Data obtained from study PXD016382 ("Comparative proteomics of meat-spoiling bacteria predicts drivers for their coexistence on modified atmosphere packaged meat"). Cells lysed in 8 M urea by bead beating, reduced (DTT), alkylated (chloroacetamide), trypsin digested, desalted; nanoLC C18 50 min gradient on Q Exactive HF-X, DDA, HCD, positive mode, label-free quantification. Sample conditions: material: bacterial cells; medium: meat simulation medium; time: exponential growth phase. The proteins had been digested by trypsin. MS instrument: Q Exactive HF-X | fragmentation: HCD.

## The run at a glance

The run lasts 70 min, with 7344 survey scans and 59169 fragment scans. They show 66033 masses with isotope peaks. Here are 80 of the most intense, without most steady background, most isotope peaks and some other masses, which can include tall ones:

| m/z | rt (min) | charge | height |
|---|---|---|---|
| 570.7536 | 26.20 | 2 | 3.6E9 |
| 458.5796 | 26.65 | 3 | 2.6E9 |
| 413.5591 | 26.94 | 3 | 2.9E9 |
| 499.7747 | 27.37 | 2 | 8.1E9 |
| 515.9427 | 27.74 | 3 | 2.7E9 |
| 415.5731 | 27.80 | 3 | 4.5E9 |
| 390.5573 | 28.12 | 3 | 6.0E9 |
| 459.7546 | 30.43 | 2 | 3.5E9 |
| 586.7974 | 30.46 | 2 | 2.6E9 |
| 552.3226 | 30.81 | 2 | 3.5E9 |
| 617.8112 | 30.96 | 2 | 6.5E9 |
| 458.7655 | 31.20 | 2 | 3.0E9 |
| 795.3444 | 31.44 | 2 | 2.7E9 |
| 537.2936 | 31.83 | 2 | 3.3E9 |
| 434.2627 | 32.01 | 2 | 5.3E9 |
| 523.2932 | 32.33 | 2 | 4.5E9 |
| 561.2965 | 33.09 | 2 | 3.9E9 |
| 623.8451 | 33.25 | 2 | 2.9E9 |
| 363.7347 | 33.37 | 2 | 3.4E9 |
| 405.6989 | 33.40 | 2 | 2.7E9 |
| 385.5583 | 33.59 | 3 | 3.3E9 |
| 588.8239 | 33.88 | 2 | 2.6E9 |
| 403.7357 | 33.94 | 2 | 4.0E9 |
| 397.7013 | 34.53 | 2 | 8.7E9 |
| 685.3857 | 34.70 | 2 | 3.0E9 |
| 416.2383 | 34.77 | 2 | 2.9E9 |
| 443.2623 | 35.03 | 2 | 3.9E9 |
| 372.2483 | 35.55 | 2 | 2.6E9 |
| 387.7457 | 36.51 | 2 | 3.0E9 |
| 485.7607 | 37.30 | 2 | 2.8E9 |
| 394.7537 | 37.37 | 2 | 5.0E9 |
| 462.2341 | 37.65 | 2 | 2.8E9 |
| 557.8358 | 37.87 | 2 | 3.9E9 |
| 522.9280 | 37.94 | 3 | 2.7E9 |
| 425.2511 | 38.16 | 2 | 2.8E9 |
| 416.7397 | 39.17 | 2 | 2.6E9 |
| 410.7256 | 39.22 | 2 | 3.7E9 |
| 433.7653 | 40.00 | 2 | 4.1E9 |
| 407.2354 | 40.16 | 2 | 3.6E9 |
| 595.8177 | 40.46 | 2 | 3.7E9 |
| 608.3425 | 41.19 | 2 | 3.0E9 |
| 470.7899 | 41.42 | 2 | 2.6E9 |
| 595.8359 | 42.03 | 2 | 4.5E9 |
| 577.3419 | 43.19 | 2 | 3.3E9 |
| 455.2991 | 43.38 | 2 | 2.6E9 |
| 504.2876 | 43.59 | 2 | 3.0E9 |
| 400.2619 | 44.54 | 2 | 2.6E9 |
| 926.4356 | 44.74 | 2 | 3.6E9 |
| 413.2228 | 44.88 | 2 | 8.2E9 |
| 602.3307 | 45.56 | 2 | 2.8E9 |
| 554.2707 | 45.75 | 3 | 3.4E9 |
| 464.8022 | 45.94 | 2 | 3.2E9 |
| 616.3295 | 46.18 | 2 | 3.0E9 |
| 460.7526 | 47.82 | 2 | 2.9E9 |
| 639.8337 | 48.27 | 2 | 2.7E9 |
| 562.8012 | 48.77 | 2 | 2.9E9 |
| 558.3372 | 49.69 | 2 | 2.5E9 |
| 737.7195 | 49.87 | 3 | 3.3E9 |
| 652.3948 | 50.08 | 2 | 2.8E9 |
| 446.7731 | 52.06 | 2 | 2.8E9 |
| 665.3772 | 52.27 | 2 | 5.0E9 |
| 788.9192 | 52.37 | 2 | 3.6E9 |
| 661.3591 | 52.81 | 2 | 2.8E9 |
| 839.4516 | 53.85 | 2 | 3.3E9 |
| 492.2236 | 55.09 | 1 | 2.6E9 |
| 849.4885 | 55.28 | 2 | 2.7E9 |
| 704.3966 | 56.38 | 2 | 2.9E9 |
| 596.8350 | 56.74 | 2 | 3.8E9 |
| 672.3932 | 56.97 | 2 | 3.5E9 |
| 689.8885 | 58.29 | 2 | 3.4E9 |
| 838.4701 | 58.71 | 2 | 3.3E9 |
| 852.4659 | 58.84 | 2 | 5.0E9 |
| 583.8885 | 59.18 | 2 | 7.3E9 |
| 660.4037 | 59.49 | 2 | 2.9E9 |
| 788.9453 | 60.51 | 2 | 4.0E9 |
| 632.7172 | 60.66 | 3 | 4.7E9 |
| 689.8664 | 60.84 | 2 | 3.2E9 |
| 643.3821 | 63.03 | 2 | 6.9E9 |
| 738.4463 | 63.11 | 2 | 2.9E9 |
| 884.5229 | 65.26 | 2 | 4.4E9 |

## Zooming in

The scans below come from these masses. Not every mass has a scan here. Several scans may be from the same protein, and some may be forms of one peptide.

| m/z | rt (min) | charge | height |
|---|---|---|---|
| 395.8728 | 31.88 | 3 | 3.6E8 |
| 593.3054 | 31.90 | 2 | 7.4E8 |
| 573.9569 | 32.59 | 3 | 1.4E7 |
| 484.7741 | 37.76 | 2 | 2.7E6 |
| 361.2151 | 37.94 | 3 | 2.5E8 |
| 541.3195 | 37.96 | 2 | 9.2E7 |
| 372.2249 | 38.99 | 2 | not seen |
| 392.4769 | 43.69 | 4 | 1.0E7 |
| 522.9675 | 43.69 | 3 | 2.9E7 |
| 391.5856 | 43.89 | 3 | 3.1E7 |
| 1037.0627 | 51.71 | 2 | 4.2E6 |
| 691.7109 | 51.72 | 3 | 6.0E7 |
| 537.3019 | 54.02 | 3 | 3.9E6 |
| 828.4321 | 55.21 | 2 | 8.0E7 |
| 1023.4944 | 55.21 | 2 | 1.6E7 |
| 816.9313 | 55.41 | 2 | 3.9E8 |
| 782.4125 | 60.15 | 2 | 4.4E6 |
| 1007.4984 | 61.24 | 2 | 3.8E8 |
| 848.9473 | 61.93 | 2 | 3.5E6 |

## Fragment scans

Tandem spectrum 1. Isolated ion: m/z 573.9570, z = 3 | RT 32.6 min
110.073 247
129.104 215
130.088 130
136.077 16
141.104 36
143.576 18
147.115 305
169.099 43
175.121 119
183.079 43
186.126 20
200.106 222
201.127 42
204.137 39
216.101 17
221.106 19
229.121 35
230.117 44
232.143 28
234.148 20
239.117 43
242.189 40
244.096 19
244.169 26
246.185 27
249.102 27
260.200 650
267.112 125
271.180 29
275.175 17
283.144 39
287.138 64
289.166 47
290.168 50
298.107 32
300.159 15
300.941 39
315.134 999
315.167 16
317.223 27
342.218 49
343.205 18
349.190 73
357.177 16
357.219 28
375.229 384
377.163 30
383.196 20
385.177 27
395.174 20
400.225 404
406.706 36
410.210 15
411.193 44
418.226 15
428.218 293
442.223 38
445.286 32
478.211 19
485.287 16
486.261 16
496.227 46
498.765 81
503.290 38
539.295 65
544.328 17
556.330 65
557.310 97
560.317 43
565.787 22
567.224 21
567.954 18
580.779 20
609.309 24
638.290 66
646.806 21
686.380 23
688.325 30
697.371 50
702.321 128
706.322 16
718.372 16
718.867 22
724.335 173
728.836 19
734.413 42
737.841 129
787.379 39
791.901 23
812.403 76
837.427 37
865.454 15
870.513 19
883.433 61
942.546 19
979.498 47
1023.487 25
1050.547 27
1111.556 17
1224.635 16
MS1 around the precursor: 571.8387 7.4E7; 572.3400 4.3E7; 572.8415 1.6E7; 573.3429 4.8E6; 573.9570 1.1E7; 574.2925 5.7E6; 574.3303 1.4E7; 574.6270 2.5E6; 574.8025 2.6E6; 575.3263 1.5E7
Fragment matches:
y1+ +K	147.115
y2+ +V	246.185
y3+ +A	317.223
y4+ +Q	445.286
y5+ +D	560.317
y6+ +H	697.371
y6++	349.190
y7+ +D	812.403
y7++	406.706
y8+ +A	883.433
y8++	442.223
y9++ +L	498.765
y10+ +D	1111.556
y11+ +L	1224.635
y14++ +EQT	791.901
b2+ +HE	267.112
b3+ +Q	395.174
b4+ +T	496.227
b5+ +L	609.309
b6+ +D	724.335
b7+ +L	837.427
b9+ +AD	1023.487
b10++ +H	580.779
b11++ +D	638.290
b12++ +Q	702.321
b13++ +A	737.841
b14++ +V	787.379
y1-H2O+	129.104
y1-NH3+	130.088
y9-NH3+	979.498
y13-H2O++	718.372
y13-NH3++	718.867
b2-H2O+	249.102
b3-H2O+	377.163
b4-H2O+	478.211
b6-H2O+	706.322
b7-H2O++	410.210
b13-H2O++	728.836
a2+	239.117
p-H2O+++	567.954
DLA internal	300.159
DQA internal	315.134
QTL internal	343.205
Imm-H	110.073
Peptide candidates:
1) HEQTLDLADHDQAVK	99%
From: Acetate kinase (ackA, A0A1D2LLN0)

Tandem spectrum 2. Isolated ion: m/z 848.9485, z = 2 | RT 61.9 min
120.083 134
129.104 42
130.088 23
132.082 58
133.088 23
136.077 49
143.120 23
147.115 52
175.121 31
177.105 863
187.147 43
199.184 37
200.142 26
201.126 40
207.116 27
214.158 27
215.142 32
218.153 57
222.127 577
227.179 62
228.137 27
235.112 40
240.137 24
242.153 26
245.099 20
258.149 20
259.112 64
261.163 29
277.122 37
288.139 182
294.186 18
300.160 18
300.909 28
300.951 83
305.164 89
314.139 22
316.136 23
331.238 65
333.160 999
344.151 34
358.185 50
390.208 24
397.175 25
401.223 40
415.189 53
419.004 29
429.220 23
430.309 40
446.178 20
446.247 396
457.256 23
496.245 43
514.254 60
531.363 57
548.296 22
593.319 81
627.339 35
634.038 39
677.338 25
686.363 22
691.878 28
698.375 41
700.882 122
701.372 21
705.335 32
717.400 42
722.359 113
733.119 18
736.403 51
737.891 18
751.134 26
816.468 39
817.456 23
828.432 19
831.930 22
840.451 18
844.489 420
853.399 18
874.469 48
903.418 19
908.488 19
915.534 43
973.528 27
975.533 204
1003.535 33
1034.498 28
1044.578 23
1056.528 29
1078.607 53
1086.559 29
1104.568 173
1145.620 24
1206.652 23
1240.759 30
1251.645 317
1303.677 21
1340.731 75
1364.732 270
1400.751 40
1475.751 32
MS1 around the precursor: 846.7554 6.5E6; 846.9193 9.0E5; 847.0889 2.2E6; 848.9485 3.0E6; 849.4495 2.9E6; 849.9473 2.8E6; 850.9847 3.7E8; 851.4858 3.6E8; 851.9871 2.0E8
Fragment matches:
y1+ +K	147.115
y2+ +A	218.153
y3+ +L	331.238
y4+ +V	430.309
y8+	844.489
y9+ +M	975.533
y10+ +E	1104.568
y11+ +F	1251.645
y12+ +L	1364.732
b2+ +(+57.02)-FQ	333.160
b3+ +L	446.247
b4+ +F	593.319
b5+ +E	722.359
b6+ +M	853.399
y1-H2O+	129.104
y1-NH3+	130.088
y2-H2O+	200.142
y2-NH3+	201.126
y10-H2O+	1086.559
y13-H2O++	737.891
b2-NH3+	316.136
b3-NH3+	429.220
b5-NH3+	705.335
a1+	177.105
a2+	305.164
QL-CO internal	214.158
QL internal	242.153
FE-H2O internal	259.112
LF internal	261.163
FE internal	277.122
PSE internal	314.139
LFE internal	390.208
PSET internal	415.189
PSETV internal	514.254
PSETVL internal	627.339
Imm-F	120.083
Peptide candidates:
1) (+57.02)-FQLFEMPSETVLAK	70%
2) other	30%
From: Acetate kinase (ackA, A0A1D2LLN0), if the peptide is right

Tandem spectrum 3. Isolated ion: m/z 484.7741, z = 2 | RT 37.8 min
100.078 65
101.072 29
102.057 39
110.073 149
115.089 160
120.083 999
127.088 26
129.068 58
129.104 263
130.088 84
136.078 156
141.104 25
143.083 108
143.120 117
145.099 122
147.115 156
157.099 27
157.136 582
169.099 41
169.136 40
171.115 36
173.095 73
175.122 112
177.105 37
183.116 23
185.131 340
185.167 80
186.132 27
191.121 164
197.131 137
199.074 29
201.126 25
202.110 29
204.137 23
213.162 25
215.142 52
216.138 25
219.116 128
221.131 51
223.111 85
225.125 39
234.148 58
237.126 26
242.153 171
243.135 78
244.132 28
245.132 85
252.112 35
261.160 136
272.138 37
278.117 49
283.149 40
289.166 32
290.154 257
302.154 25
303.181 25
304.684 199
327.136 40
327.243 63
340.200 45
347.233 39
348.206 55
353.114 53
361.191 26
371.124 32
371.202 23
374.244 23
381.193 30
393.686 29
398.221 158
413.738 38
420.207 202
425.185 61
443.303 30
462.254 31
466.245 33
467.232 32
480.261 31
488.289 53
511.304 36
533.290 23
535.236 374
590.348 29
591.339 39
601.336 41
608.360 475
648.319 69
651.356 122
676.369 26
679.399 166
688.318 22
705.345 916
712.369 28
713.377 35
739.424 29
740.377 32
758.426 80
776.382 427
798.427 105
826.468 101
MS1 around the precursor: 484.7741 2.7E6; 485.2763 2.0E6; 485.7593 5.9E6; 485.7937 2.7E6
Fragment matches:
y1+ +K	147.115
y2+ +N	261.160
y3+ +H	398.221
y4+ +L	511.304
y5+ +P	608.360
y5++	304.684
y6+ +A	679.399
y6++	340.200
y7+ +F	826.468
y7++	413.738
b2+ +AA	143.083
b3+ +F	290.154
b4+ +A	361.191
y1-H2O+	129.104
y1-NH3+	130.088
y2-NH3+	244.132
y3-NH3+	381.193
y5-NH3+	591.339
a2+	115.089
PLH internal	348.206
PLHN internal	462.254
Imm-H	110.073
Imm-F	120.083
Peptide candidates:
1) AAFAPLHNK	99%
From: Acetate kinase (ackA, A0A1D2LLN0)

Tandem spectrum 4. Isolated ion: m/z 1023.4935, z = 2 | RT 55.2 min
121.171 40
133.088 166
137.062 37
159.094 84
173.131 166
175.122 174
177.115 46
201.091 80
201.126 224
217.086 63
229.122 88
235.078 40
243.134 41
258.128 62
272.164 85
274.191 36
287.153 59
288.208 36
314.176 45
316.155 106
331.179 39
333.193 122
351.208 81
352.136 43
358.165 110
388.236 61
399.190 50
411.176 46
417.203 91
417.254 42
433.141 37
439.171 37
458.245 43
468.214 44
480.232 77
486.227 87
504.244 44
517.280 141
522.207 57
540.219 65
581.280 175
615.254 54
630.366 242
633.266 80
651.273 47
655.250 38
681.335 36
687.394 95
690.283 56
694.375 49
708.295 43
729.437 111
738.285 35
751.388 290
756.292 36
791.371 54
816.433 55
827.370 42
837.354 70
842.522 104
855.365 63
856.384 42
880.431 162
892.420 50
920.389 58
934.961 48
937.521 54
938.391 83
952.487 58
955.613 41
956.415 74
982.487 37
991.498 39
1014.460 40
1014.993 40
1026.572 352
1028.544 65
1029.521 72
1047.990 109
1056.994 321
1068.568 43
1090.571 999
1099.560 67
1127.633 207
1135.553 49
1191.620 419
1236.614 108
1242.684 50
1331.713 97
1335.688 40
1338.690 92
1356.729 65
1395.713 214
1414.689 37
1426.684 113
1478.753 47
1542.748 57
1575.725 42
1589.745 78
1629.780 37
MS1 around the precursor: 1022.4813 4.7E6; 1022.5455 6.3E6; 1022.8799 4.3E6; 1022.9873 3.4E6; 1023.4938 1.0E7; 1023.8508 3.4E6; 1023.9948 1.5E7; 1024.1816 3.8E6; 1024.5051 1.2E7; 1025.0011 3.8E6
Fragment matches:
y1+ +R	175.122
y3+ +GT	333.193
y4+ +M(+15.99)	480.232
y5+ +T	581.280
y7+ +GL	751.388
y8+ +E	880.431
y10+ +PL	1090.571
y11+ +T	1191.620
y12+ +F	1338.690
y13+ +G	1395.713
y14+ +M(+15.99)	1542.748
y15+ +S	1629.780
b2+ +SL	201.126
b3+ +D	316.155
b4+ +T	417.203
b6+ +SM(+15.99)	651.273
b7+ +G	708.295
b8+ +F	855.365
b9+ +T	956.415
y8-CH4SO+	816.433
y10-CH4SO+	1026.572
y13-CH4SO+	1331.713
y14-CH4SO+	1478.753
b4-H2O+	399.190
b5-H2O+	486.227
b6-H2O+	633.266
b7-H2O+	690.283
b8-CH4SO+	791.371
b8-H2O+	837.354
b9-CH4SO+	892.420
a2+	173.131
a8+	827.370
p-CH4SO++	991.498
DT internal	217.086
LD internal	229.122
SM(+15.99) internal	235.078
GLT internal	272.164
M(+15.99)GF internal	352.136
SM(+15.99)GF internal	439.171
Peptide candidates:
1) SLDTSM(+15.99)GFTPLEGLTM(+15.99)GTR	99%
From: Acetate kinase (ackA, A0A1D2LLN0)
Likely interfering peptide: AEIETM(+15.99)NDGDILVLENVR [z=2] - b2+ 201.091, y2+ 274.191, b3+ 314.176, y3+ 388.236, y4+ 517.280, y5+ 630.366, y6+ 729.437, y7+ 842.522, y8+ 955.613, y11+ 1242.684, y12+ 1356.729

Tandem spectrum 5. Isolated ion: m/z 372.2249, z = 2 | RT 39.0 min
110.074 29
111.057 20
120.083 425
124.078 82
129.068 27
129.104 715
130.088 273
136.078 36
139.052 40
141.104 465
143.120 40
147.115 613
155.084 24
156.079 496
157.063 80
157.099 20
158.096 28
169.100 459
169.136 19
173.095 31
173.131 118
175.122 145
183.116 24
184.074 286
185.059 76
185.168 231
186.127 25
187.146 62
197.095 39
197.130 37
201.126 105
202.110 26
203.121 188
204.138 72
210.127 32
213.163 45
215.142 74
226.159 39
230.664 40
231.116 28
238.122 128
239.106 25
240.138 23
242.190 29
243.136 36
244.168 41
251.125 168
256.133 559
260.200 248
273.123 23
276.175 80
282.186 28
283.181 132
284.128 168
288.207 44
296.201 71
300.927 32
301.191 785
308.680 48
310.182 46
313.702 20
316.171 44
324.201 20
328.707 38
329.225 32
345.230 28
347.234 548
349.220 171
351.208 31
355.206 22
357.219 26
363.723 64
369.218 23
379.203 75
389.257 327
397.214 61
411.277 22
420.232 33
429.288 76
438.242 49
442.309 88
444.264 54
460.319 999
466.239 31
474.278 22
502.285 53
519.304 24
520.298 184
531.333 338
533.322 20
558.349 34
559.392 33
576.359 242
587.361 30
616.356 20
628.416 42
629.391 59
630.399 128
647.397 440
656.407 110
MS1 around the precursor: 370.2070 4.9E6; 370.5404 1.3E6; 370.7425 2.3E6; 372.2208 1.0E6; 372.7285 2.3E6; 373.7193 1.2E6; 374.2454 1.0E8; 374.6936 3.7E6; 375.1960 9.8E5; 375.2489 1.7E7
Fragment matches:
y1+ +K	147.115
y2+ +I	260.200
y3+ +S	347.234
y4+ +I	460.319
y4++	230.664
y5+ +V	559.392
y6+ +S(-18.01)	628.416
b2+ +DS(-18.01)	185.059
b3+ +V	284.128
b4+ +I	397.214
y1-H2O+	129.104
y1-NH3+	130.088
y2-H2O+	242.190
y3-H2O+	329.225
y4-H2O+	442.309
b4-H2O+	379.203
b5-H2O+	466.239
a2+	157.063
a3+	256.133
a4+	369.218
S(-18.01)VI internal	282.186
Peptide candidates:
1) DS(-18.01)VISIK	60%
2) D(-18.01)SVISIK	30%
Too few site-determining ions to place the modification firmly.
From: Acetate kinase (ackA, A0A1D2LLN0)

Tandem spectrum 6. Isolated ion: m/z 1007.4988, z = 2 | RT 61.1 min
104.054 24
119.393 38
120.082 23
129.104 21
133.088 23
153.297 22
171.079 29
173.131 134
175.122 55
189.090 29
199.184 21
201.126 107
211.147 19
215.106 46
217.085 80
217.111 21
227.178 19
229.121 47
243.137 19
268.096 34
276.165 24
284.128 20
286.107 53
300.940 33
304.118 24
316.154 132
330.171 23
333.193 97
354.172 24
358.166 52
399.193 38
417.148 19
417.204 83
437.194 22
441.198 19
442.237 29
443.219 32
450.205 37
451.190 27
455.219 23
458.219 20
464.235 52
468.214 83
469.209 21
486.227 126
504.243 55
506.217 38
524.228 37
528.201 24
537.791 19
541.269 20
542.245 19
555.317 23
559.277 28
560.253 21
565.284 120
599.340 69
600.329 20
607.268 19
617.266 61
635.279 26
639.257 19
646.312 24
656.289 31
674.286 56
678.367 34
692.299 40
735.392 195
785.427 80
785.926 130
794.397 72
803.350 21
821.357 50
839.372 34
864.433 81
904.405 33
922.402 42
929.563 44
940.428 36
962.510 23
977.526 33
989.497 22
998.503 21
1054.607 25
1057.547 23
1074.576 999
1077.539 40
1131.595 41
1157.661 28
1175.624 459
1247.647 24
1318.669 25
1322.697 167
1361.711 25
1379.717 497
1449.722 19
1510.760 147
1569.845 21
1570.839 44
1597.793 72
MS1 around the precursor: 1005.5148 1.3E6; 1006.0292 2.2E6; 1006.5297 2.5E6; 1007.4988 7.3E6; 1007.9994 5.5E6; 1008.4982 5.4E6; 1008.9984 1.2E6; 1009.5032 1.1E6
Compared with scan 4, this peptide measures about 31.99 Da lighter. Shared peaks include scan 4's b2+, b3+, b4+, y1+ and y3+. Shifted by that mass: that scan's y14+ to 1510.760, y15+ to 1597.793.
Fragment matches:
y1+ +R	175.122
y3+ +GT	333.193
y4+ +M	464.235
y5+ +T	565.284
y6+ +L	678.367
y7+ +G	735.392
y8+ +E	864.433
y9+ +L	977.526
y10+ +P	1074.576
y10++	537.791
y11+ +T	1175.624
y12+ +F	1322.697
y13+ +G	1379.717
y14+ +M	1510.760
y15+ +S	1597.793
b2+ +SL	201.126
b3+ +D	316.154
b4+ +T	417.204
b6+ +SM	635.279
b7+ +G	692.299
b8+ +F	839.372
b9+ +T	940.428
b14+	1449.722
y10-NH3+	1057.547
y13-H2O+	1361.711
b4-H2O+	399.193
b5-H2O+	486.227
b6-H2O+	617.266
b7-H2O+	674.286
b8-H2O+	821.357
b9-H2O+	922.402
a2+	173.131
TS-H2O internal	171.079
TS internal	189.090
PL internal	211.147
DT internal	217.085
LD internal	229.121
LE internal	243.137
DTS-H2O internal	286.107
DTS internal	304.118
LDT internal	330.171
MGFT internal	437.194
Imm-M	104.054
Imm-F	120.082
Peptide candidates:
1) SLDTSMGFTPLEGLTMGTR	99%
From: Acetate kinase (ackA, A0A1D2LLN0)

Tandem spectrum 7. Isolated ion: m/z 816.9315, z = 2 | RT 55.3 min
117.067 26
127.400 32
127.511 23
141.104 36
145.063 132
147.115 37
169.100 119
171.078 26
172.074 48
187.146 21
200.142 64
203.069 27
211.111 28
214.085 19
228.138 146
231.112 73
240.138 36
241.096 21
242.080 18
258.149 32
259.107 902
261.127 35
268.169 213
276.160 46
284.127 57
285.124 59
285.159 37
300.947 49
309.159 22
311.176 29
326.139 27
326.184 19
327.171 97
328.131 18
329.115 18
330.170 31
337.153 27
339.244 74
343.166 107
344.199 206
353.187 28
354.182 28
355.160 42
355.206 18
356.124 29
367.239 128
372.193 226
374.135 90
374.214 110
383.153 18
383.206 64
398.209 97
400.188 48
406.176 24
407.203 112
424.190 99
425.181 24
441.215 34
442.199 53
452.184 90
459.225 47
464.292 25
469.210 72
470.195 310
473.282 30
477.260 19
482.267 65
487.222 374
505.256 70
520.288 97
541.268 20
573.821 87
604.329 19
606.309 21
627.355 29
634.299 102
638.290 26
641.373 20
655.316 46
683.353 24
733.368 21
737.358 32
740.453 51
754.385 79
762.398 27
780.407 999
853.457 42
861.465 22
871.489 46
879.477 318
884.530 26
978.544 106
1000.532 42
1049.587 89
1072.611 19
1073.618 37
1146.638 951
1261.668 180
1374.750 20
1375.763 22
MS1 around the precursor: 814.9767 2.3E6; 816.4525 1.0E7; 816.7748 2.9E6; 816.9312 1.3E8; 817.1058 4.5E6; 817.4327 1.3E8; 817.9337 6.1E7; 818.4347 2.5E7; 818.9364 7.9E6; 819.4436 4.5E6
Fragment matches:
y1+ +K	147.115
y2+ +E	276.160
y3+ +M	407.203
y4+ +L	520.288
y5+ +Y	683.353
y6+ +P	780.407
y7+ +V	879.477
y8+ +V	978.544
y9+ +A	1049.587
y10+ +P	1146.638
y10++	573.821
y11+ +D	1261.668
y12+ +L	1374.750
b2+ +SG	145.063
b3+ +N	259.107
b4+ +L	372.193
b5+ +D	487.222
b7+ +PA	655.316
b8+ +V	754.385
b9+ +V	853.457
y2-H2O+	258.149
y6-H2O+	762.398
y7-H2O+	861.465
b3-H2O+	241.096
b3-NH3+	242.080
b4-H2O+	354.182
b5-H2O+	469.210
b5-NH3+	470.195
b7-NH3+	638.290
b8-NH3+	737.358
a2+	117.067
a3+	231.112
a4+	344.199
a5+	459.225
PA-CO internal	141.104
PA internal	169.100
GN internal	172.074
NL-CO internal	200.142
NL internal	228.138
PY internal	261.127
PAV internal	268.169
DPA internal	284.127
GNL internal	285.159
NLD internal	343.166
PAVV internal	367.239
PYL internal	374.214
GNLD internal	400.188
PAVVP internal	464.292
VPYL internal	473.282
PYLM internal	505.256
PAVVPY internal	627.355
PYLME internal	634.299
y12+ isotope	1375.763
Peptide candidates:
1) SGNLDPAVVPYLMEK	99%
From: Acetate kinase (ackA, A0A1D2LLN0)

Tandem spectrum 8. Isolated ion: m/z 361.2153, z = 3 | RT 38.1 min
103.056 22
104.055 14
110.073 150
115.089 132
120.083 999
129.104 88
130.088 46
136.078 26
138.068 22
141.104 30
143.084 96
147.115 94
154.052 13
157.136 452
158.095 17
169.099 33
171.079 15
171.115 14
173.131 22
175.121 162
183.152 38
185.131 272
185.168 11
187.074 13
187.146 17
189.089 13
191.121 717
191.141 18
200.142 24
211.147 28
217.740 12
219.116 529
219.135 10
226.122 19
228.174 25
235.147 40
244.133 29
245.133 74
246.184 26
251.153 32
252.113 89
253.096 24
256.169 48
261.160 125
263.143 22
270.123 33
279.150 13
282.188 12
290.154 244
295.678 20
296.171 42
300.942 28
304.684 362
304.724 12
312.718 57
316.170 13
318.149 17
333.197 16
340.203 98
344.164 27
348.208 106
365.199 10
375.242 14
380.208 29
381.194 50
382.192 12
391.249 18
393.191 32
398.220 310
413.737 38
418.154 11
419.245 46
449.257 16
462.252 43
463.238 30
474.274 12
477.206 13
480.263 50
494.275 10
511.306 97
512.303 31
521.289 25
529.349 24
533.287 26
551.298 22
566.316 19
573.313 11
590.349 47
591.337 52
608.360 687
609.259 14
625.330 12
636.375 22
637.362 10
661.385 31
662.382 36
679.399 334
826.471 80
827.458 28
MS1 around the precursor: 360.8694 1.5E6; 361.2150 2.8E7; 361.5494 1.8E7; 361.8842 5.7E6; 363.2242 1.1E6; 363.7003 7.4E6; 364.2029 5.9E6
Against scan 3, this peptide measures about 113.09 Da heavier. Recurring here: scan 3's y3+, y4+, y5+, y5++, y6+, y6++, y7+ and y7++. Shifted by that mass: that scan's b2+ to 256.169 (b3+ here), b4+ to 474.274 (b5+ here).
Fragment matches:
y1+ +K	147.115
y2+ +N	261.160
y3+ +H	398.220
y4+ +L	511.306
y5+ +P	608.360
y5++	304.684
y6+ +A	679.399
y6++	340.203
y7+ +F	826.471
y7++	413.737
y8++ +A	449.257
b2+ +LA	185.131
b3+ +A	256.169
b5+ +FA	474.274
y1-H2O+	129.104
y1-NH3+	130.088
y2-NH3+	244.133
y3-H2O+	380.208
y3-NH3+	381.194
y4-NH3+	494.275
y5-NH3+	591.337
y5-NH3++	296.171
a2+	157.136
a3+	228.174
AA-CO internal	115.089
AP-CO internal	141.104
AA internal	143.084
AP internal	169.099
PL-CO internal	183.152
AF-CO internal	191.121
PL internal	211.147
AF internal	219.116
LH internal	251.153
HN internal	252.113
APL internal	282.188
AAF internal	290.154
FAP internal	316.170
PLH internal	348.208
LHN internal	365.199
APLH internal	419.245
PLHN internal	462.252
Imm-H	110.073
Imm-F	120.083
Peptide candidates:
1) LAAFAPLHNK	99%
From: Acetate kinase (ackA, A0A1D2LLN0)

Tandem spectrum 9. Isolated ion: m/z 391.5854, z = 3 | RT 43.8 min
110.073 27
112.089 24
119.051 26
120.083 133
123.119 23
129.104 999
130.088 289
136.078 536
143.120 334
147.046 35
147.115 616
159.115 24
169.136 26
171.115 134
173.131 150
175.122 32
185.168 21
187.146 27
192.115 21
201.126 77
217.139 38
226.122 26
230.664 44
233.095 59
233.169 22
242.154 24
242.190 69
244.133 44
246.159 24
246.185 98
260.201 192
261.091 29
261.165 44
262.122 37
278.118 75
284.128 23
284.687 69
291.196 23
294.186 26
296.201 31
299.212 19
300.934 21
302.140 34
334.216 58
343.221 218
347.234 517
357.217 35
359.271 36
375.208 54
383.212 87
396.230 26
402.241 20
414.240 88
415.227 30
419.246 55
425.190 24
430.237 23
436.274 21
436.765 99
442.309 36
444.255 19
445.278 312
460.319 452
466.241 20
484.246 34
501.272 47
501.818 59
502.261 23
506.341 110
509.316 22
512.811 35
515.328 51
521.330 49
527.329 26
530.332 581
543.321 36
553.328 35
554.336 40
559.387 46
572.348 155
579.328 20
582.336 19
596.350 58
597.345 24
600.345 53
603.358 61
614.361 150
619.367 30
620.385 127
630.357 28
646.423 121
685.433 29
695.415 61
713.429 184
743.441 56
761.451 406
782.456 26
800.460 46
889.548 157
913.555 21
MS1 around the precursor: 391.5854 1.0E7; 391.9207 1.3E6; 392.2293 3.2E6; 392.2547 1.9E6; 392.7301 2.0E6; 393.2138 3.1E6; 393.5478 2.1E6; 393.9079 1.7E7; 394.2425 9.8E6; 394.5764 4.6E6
Fragment matches:
y1+ +K	147.115
y2+ +I	260.201
y3+ +S	347.234
y4+ +I	460.319
y4++	230.664
y5+ +V	559.387
y6+ +S	646.423
y7+ +D	761.451
y8+ +K	889.548
y8++	445.278
y9++ +L	501.818
y10++ +G	530.332
b2+ +IG	171.115
b5+ +LKD	527.329
b6+ +S	614.361
b7+ +V	713.429
b7++	357.217
b9+ +IS	913.555
y1-H2O+	129.104
y1-NH3+	130.088
y2-H2O+	242.190
y4-H2O+	442.309
y7-H2O+	743.441
y8-H2O++	436.274
y8-NH3++	436.765
y10-H2O++	521.330
b5-H2O+	509.316
b6-H2O+	596.350
b7-H2O+	695.415
a2+	143.120
a7+	685.433
IS-CO internal	173.131
IS internal	201.126
KD internal	244.133
DSV-H2O internal	284.128
GLK internal	299.212
DSV internal	302.140
GLKD internal	414.240
DSVI internal	415.227
KDSV internal	430.237
LKDS internal	444.255
Peptide candidates:
1) IGLKDSVISIK	99%
From: Acetate kinase (ackA, A0A1D2LLN0)

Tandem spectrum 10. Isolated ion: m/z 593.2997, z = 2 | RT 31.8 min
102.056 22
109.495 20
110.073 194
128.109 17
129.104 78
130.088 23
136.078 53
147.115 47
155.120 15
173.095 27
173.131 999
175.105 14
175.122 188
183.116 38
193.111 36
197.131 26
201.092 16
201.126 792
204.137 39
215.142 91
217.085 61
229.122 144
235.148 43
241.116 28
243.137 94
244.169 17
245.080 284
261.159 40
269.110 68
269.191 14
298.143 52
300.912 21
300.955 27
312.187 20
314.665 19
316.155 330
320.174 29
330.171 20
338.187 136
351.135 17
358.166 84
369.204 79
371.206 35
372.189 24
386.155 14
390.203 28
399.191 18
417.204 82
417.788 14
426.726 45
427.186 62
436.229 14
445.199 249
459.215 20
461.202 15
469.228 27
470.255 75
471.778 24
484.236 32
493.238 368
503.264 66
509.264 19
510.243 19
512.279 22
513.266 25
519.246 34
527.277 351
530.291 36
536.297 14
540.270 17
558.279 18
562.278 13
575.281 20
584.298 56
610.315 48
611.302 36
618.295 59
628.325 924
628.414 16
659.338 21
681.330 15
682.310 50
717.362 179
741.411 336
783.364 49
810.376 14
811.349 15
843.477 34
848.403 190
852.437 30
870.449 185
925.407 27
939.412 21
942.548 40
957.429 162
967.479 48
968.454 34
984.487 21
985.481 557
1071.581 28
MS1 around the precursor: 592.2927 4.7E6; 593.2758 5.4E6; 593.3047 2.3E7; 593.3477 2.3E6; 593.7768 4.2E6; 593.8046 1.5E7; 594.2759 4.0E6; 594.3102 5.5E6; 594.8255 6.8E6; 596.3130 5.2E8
Fragment matches:
y1+ +R	175.122
y2+ +H	312.187
y3+ +G	369.204
y4+ +T	470.255
y5+ +G	527.277
y6+ +T	628.325
y6++	314.665
y7+ +I	741.411
y7++	371.206
y8+ +E	870.449
y9+ +D	985.481
y9++	493.238
b2+ +SL	201.126
b3+ +D	316.155
b4+ +E	445.199
b5+ +I	558.279
b6+ +T	659.338
y5-H2O+	509.264
y5-NH3+	510.243
y6-H2O+	610.315
y6-NH3+	611.302
y8-H2O+	852.437
y8-H2O++	426.726
y9-H2O+	967.479
y9-NH3+	968.454
y9-H2O++	484.236
b2-H2O+	183.116
b3-H2O+	298.143
b4-H2O+	427.186
b5-H2O+	540.270
a2+	173.131
a4+	417.204
a5+	530.291
p-H2O++	584.298
IT-H2O internal	197.131
IT internal	215.142
DE-CO internal	217.085
EI internal	243.137
DE internal	245.080
LDE internal	358.166
DEIT internal	459.215
Imm-E	102.056
Imm-H	110.073
Peptide candidates:
1) SLDEITGTGHR	90%
From: Acetate kinase (ackA, A0A1D2LLN0)
Likely interfering peptide: DLSSTYEENK [z=2] - y1+ 147.115, b2+ 229.122, y2+ 261.159, y3+ 390.203, y4+ 519.246, y5+ 682.310, y6+ 783.364, y8+ 957.429

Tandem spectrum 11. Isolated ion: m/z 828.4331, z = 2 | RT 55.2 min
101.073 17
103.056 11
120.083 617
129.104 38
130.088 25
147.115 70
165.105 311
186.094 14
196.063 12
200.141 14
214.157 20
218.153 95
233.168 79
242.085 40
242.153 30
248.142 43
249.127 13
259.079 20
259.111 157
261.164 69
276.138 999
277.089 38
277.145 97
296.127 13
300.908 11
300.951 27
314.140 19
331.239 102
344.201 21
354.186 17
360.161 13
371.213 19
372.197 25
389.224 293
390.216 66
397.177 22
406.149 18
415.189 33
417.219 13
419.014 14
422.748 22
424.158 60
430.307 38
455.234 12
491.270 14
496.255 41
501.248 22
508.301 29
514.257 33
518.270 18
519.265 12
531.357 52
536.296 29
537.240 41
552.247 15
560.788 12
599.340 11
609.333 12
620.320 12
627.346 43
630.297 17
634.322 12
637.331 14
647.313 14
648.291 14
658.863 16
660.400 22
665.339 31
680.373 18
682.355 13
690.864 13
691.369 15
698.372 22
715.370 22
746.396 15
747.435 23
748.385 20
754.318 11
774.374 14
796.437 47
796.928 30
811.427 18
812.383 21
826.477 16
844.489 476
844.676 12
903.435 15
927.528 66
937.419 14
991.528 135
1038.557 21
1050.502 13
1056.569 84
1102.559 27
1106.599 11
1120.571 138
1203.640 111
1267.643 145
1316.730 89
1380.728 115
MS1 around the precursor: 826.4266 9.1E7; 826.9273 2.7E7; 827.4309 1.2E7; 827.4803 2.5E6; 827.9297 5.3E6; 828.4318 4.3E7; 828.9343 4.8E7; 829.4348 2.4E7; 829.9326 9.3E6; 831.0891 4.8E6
Fragment matches:
y1+ +K	147.115
y2+ +A	218.153
y3+ +L	331.239
y4+ +V	430.307
y5+ +T	531.357
y6+ +E	660.400
y7+ +S	747.435
y8+ +P	844.489
y8++	422.748
y9+ +M(+15.99)	991.528
y10+ +E	1120.571
y10++	560.788
y11+ +F	1267.643
y11++	634.322
y12+ +L	1380.728
y12++	690.864
b2+ +FQ	276.138
b3+ +L	389.224
b4+ +F	536.296
b5+ +E	665.339
b6+ +M(+15.99)	812.383
y1-H2O+	129.104
y1-NH3+	130.088
y2-H2O+	200.141
y8-H2O+	826.477
y9-CH4SO+	927.528
y10-CH4SO+	1056.569
y10-H2O+	1102.559
y11-CH4SO+	1203.640
y12-CH4SO+	1316.730
y12-CH4SO++	658.863
y12-NH3++	682.355
b2-NH3+	259.111
b3-H2O+	371.213
b3-NH3+	372.197
b4-NH3+	519.265
a2+	248.142
a4+	508.301
p-CH4SO++	796.437
QL-CO internal	214.157
LF-CO internal	233.168
QL internal	242.153
EM(+15.99)-H2O internal	259.079
LF internal	261.164
EM(+15.99) internal	277.089
PSE-H2O internal	296.127
PSE internal	314.140
FEM(+15.99)-H2O internal	406.149
PSET internal	415.189
FEM(+15.99) internal	424.158
PSETV internal	514.257
QLFE internal	518.270
PSETVL internal	627.346
Imm-Q	101.073
Imm-F	120.083
y12++ isotope	691.369
Peptide candidates:
1) FQLFEM(+15.99)PSETVLAK	99%
From: Acetate kinase (ackA, A0A1D2LLN0)

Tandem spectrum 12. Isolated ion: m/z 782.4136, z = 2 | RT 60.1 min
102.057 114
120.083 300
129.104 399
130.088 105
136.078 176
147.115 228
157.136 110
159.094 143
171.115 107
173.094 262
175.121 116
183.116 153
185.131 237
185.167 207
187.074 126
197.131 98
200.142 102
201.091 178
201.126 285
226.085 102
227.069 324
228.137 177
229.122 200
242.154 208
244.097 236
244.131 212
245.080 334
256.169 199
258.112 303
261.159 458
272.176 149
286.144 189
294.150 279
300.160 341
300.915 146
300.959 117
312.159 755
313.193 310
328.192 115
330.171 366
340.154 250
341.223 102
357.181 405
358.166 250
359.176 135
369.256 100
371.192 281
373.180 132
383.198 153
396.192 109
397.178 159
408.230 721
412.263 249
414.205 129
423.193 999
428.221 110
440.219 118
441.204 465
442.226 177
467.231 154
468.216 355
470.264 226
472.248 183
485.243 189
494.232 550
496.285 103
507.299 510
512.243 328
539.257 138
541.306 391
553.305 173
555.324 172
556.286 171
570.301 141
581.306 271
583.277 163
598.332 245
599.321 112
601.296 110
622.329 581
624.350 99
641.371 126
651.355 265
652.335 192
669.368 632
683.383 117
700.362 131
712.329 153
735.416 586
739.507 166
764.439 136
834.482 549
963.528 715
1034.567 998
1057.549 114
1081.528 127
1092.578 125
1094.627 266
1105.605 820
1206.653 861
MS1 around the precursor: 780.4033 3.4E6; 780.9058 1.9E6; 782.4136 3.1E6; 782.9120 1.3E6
Fragment matches:
y1+ +K	147.115
y2+ +N	261.159
y3+ +F	408.230
y4+ +V	507.299
y5+ +D	622.329
y6+ +I	735.416
y7+ +V	834.482
y8+ +E	963.528
y9+ +A	1034.567
y10+ +A	1105.605
y10++	553.305
y11+ +T	1206.653
b2+ +EN(+0.98)	245.080
b3+ +L	358.166
b6+ +TAA	601.296
y1-H2O+	129.104
y1-NH3+	130.088
y2-NH3+	244.131
b2-H2O+	227.069
b3-H2O+	340.154
b4-H2O+	441.204
b5-H2O+	512.243
b6-H2O+	583.277
b7-H2O+	712.329
a1+	102.057
a3+	330.171
TA internal	173.094
AE internal	201.091
N(+0.98)L-CO internal	201.126
N(+0.98)L internal	229.122
AEV internal	300.160
VID internal	328.192
TAAE internal	373.180
Imm-F	120.083
Peptide candidates:
1) EN(+0.98)LTAAEVIDVFNK	95%
From: Acetate kinase (ackA, A0A1D2LLN0)

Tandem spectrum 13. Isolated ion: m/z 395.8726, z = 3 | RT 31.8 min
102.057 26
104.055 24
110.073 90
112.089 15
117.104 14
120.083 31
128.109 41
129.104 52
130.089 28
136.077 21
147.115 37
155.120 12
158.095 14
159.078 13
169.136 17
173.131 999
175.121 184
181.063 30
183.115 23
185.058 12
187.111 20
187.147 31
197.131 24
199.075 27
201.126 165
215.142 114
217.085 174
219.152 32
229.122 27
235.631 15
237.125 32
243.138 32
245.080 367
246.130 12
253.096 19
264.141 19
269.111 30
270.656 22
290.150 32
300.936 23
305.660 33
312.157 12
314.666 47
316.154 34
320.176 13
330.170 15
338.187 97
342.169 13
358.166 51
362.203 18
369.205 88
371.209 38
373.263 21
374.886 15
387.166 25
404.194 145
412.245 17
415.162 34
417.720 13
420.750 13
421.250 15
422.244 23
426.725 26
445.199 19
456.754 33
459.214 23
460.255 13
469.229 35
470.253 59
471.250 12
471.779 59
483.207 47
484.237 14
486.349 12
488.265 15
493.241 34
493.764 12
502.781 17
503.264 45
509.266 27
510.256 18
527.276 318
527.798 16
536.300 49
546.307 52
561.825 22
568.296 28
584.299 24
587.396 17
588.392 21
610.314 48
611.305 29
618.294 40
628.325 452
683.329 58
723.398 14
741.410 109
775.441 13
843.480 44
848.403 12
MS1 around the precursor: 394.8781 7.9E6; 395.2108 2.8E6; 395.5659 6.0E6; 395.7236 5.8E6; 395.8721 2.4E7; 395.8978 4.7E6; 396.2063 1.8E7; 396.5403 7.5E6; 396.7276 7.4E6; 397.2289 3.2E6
Same neutral mass as scan 10, at another charge and at about the same time. The peaks in common include that scan's y3+, y4+, y5+, y6+, y6++, y7+, y7++ and y9++.
Fragment matches:
y1+ +R	175.121
y3+ +GH	369.205
y4+ +T	470.253
y4++	235.631
y5+ +G	527.276
y5++	264.141
y6+ +T	628.325
y6++	314.666
y7+ +I	741.410
y7++	371.209
y9++ +DE	493.241
b2+ +SL	201.126
b3+ +D	316.154
b4+ +E	445.199
y1-NH3+	158.095
y5-H2O+	509.266
y6-H2O+	610.314
y6-H2O++	305.660
y7-H2O+	723.398
y7-H2O++	362.203
y8-H2O++	426.725
y9-H2O++	484.237
b2-H2O+	183.115
a2+	173.131
TG internal	159.078
IT-CO internal	187.147
IT-H2O internal	197.131
IT internal	215.142
DE-CO internal	217.085
LD internal	229.122
EI internal	243.138
DE internal	245.080
LDE internal	358.166
DEIT internal	459.214
LDEI internal	471.250
Imm-E	102.057
Imm-H	110.073
Imm-R-NH3	112.089
Peptide candidates:
1) SLDEITGTGHR	99%
From: Acetate kinase (ackA, A0A1D2LLN0)
Likely interfering peptide: TVHMVDVNDR [z=3] - y2+ 290.150, b3+ 338.187, y3+ 404.194, b4+ 469.229, y4+ 503.264, b5+ 568.296, y5+ 618.294, b6+ 683.329, y7+ 848.403

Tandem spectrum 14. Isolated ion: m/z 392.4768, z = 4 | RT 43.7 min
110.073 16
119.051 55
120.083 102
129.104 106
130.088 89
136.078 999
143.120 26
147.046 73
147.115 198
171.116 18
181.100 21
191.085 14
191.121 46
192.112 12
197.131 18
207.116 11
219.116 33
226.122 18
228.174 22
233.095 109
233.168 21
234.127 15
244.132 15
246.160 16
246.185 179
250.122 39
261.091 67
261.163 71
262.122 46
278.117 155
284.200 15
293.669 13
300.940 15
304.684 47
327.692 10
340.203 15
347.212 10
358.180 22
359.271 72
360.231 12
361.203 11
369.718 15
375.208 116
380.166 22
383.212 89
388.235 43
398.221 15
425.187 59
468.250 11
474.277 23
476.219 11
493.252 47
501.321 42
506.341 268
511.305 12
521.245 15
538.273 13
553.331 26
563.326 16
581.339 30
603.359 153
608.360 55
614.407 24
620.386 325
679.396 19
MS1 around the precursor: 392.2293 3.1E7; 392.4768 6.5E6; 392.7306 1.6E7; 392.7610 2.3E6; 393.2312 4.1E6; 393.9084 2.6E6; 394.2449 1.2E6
Relative to scan 8, the neutral mass is about 485.25 Da heavier. Recurring here: that scan's y1+, y2+, y3+, y4+, y5+, y5++, y6+ and y6++.
Fragment matches:
y1+ +K	147.115
y2+ +N	261.163
y3+ +H	398.221
y4+ +L	511.305
y5+ +P	608.360
y5++	304.684
y6+ +A	679.396
y6++	340.203
y1-H2O+	129.104
y1-NH3+	130.088
y2-NH3+	244.132
b4-H2O+	468.250
b5-H2O+	581.339
Imm-H	110.073
Imm-F	120.083
Peptide candidates:
1) EIDKLAAFAPLHNK	90%
From: Acetate kinase (ackA, A0A1D2LLN0)

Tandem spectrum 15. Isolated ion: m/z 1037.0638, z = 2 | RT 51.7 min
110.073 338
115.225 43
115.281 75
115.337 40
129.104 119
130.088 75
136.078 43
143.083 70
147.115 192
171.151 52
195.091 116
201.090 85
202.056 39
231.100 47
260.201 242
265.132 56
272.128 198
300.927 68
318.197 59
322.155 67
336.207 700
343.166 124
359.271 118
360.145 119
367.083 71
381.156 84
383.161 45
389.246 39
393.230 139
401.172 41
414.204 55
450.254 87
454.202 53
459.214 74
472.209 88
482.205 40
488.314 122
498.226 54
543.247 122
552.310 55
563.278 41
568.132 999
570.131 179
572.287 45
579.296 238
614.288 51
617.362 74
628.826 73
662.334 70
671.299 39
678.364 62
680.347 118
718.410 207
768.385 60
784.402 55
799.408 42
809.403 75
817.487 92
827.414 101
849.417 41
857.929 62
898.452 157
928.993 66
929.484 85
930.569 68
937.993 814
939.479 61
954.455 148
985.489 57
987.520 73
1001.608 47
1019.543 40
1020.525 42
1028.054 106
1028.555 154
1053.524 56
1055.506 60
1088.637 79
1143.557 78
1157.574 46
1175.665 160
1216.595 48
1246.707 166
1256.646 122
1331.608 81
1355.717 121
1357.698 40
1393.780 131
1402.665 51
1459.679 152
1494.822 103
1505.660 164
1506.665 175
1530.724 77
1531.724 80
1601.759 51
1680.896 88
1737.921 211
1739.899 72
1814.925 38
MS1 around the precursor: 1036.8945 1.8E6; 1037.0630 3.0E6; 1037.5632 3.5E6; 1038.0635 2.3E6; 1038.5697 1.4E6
Fragment matches:
y1+ +K	147.115
y2+ +L	260.201
y3+ +V	359.271
y4+ +E	488.314
y5+ +E	617.362
y6+ +T	718.410
y7+ +V	817.487
y8+ +L	930.569
y9+ +A	1001.608
y10+ +S	1088.637
y11+ +S	1175.665
y12+ +A	1246.707
y13+ +F	1393.780
y14+ +T	1494.822
y16+ +GE	1680.896
y17+ +G	1737.921
y18++ +H	937.993
y19++ +V	987.520
b3+ +VVH	336.207
b4+ +G	393.230
b5+ +G	450.254
b6+ +E	579.296
b7+ +T	680.347
b8+ +F	827.414
b9+ +A	898.452
b10+ +S	985.489
b12+ +SA	1143.557
b12++	572.287
b13+ +L	1256.646
b13++	628.826
b14+ +V	1355.717
b14++	678.364
b17++ +TEE	857.929
y1-H2O+	129.104
y1-NH3+	130.088
y18-H2O++	928.993
y18-NH3++	929.484
b3-H2O+	318.197
b7-H2O+	662.334
b8-H2O+	809.403
b12-H2O++	563.278
b16-H2O++	784.402
a2+	171.151
p-H2O++	1028.054
p-NH3++	1028.555
HG internal	195.091
ET internal	231.100
TEE internal	360.145
HGGE internal	381.156
VTEE internal	459.214
Imm-H	110.073
Peptide candidates:
1) VVHGGETFASSALVTEEVLK	99%
From: Acetate kinase (ackA, A0A1D2LLN0)

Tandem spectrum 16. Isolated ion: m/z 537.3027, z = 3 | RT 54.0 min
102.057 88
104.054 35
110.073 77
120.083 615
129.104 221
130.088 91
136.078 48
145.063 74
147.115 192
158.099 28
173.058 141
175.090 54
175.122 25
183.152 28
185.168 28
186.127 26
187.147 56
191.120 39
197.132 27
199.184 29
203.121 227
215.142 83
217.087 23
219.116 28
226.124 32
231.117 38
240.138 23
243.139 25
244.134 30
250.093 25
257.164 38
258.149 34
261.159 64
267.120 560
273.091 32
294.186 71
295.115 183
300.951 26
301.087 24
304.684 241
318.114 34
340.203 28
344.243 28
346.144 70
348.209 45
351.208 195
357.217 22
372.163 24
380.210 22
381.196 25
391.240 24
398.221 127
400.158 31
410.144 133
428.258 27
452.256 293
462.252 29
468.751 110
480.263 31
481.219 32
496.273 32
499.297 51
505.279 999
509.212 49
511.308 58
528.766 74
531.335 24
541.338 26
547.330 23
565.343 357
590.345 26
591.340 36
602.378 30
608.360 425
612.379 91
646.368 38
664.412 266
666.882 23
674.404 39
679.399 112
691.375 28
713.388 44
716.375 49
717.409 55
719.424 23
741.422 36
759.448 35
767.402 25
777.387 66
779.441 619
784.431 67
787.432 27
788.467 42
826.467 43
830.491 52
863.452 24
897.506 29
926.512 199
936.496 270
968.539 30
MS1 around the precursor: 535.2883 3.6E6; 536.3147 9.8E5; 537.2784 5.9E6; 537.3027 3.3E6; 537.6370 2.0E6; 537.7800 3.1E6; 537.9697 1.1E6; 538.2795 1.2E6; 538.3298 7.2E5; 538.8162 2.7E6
Against scan 14, the neutral mass is about 43.01 Da heavier. The peaks in common include scan 14's y1+, y2+, y3+, y4+, y5+, y5++, y6+ and y6++.
Fragment matches:
y1+ +K	147.115
y2+ +N	261.159
y3+ +H	398.221
y4+ +L	511.308
y5+ +P	608.360
y5++	304.684
y6+ +A	679.399
y6++	340.203
y7+ +F	826.467
y8+ +A	897.506
y9+ +A	968.539
y13++	719.424
b1+ +(+43.01)-E	173.058
b6+	713.388
b7+ +A	784.431
y1-H2O+	129.104
y1-NH3+	130.088
y2-NH3+	244.134
y3-H2O+	380.210
y3-NH3+	381.196
b7-NH3+	767.402
a1+	145.063
a2+	258.149
PLH internal	348.209
IDK internal	357.217
DKLA internal	428.258
PLHN internal	462.252
Imm-E	102.057
Imm-H	110.073
Imm-F	120.083
Peptide candidates:
1) (+43.01)-EIDKLAAFAPLHNK	85%
2) other	15%
From: Acetate kinase (ackA, A0A1D2LLN0)

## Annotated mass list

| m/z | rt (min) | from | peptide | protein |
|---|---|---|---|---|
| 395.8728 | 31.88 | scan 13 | SLDEITGTGHR | ackA |
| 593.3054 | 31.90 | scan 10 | SLDEITGTGHR | ackA |
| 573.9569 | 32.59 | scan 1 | HEQTLDLADHDQAVK | ackA |
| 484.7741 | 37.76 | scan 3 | AAFAPLHNK | ackA |
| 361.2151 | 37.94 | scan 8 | LAAFAPLHNK | ackA |
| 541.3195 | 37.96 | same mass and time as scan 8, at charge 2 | LAAFAPLHNK | ackA |
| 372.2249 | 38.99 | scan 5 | DS(-18.01)VISIK (site uncertain) | ackA |
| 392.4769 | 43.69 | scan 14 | EIDKLAAFAPLHNK | ackA |
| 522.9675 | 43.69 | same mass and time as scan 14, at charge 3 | EIDKLAAFAPLHNK | ackA |
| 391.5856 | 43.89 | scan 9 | IGLKDSVISIK | ackA |
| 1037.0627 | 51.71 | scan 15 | VVHGGETFASSALVTEEVLK | ackA |
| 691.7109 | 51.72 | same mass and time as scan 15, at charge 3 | VVHGGETFASSALVTEEVLK | ackA |
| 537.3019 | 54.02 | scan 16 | (+43.01)-EIDKLAAFAPLHNK | ackA |
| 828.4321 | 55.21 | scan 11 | FQLFEM(+15.99)PSETVLAK | ackA |
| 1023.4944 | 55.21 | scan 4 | SLDTSM(+15.99)GFTPLEGLTM(+15.99)GTR | ackA |
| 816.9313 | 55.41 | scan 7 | SGNLDPAVVPYLMEK | ackA |
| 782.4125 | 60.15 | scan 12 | EN(+0.98)LTAAEVIDVFNK | ackA |
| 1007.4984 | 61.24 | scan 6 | SLDTSMGFTPLEGLTMGTR | ackA |
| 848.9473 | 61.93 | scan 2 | (+57.02)-FQLFEMPSETVLAK (uncertain) | ackA, if the peptide is right |

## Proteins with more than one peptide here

- Scans 1, 3, 4, 5, 6, 7, 8, 9, 10, 11, 12, 13, 14, 15 and 16: 12 peptides of Acetate kinase (ackA, A0A1D2LLN0). These scans cover residues 16-29, 35-45, 52-66, 80-124 and 222-269 of its 401 residues. Scan 2 may belong here too.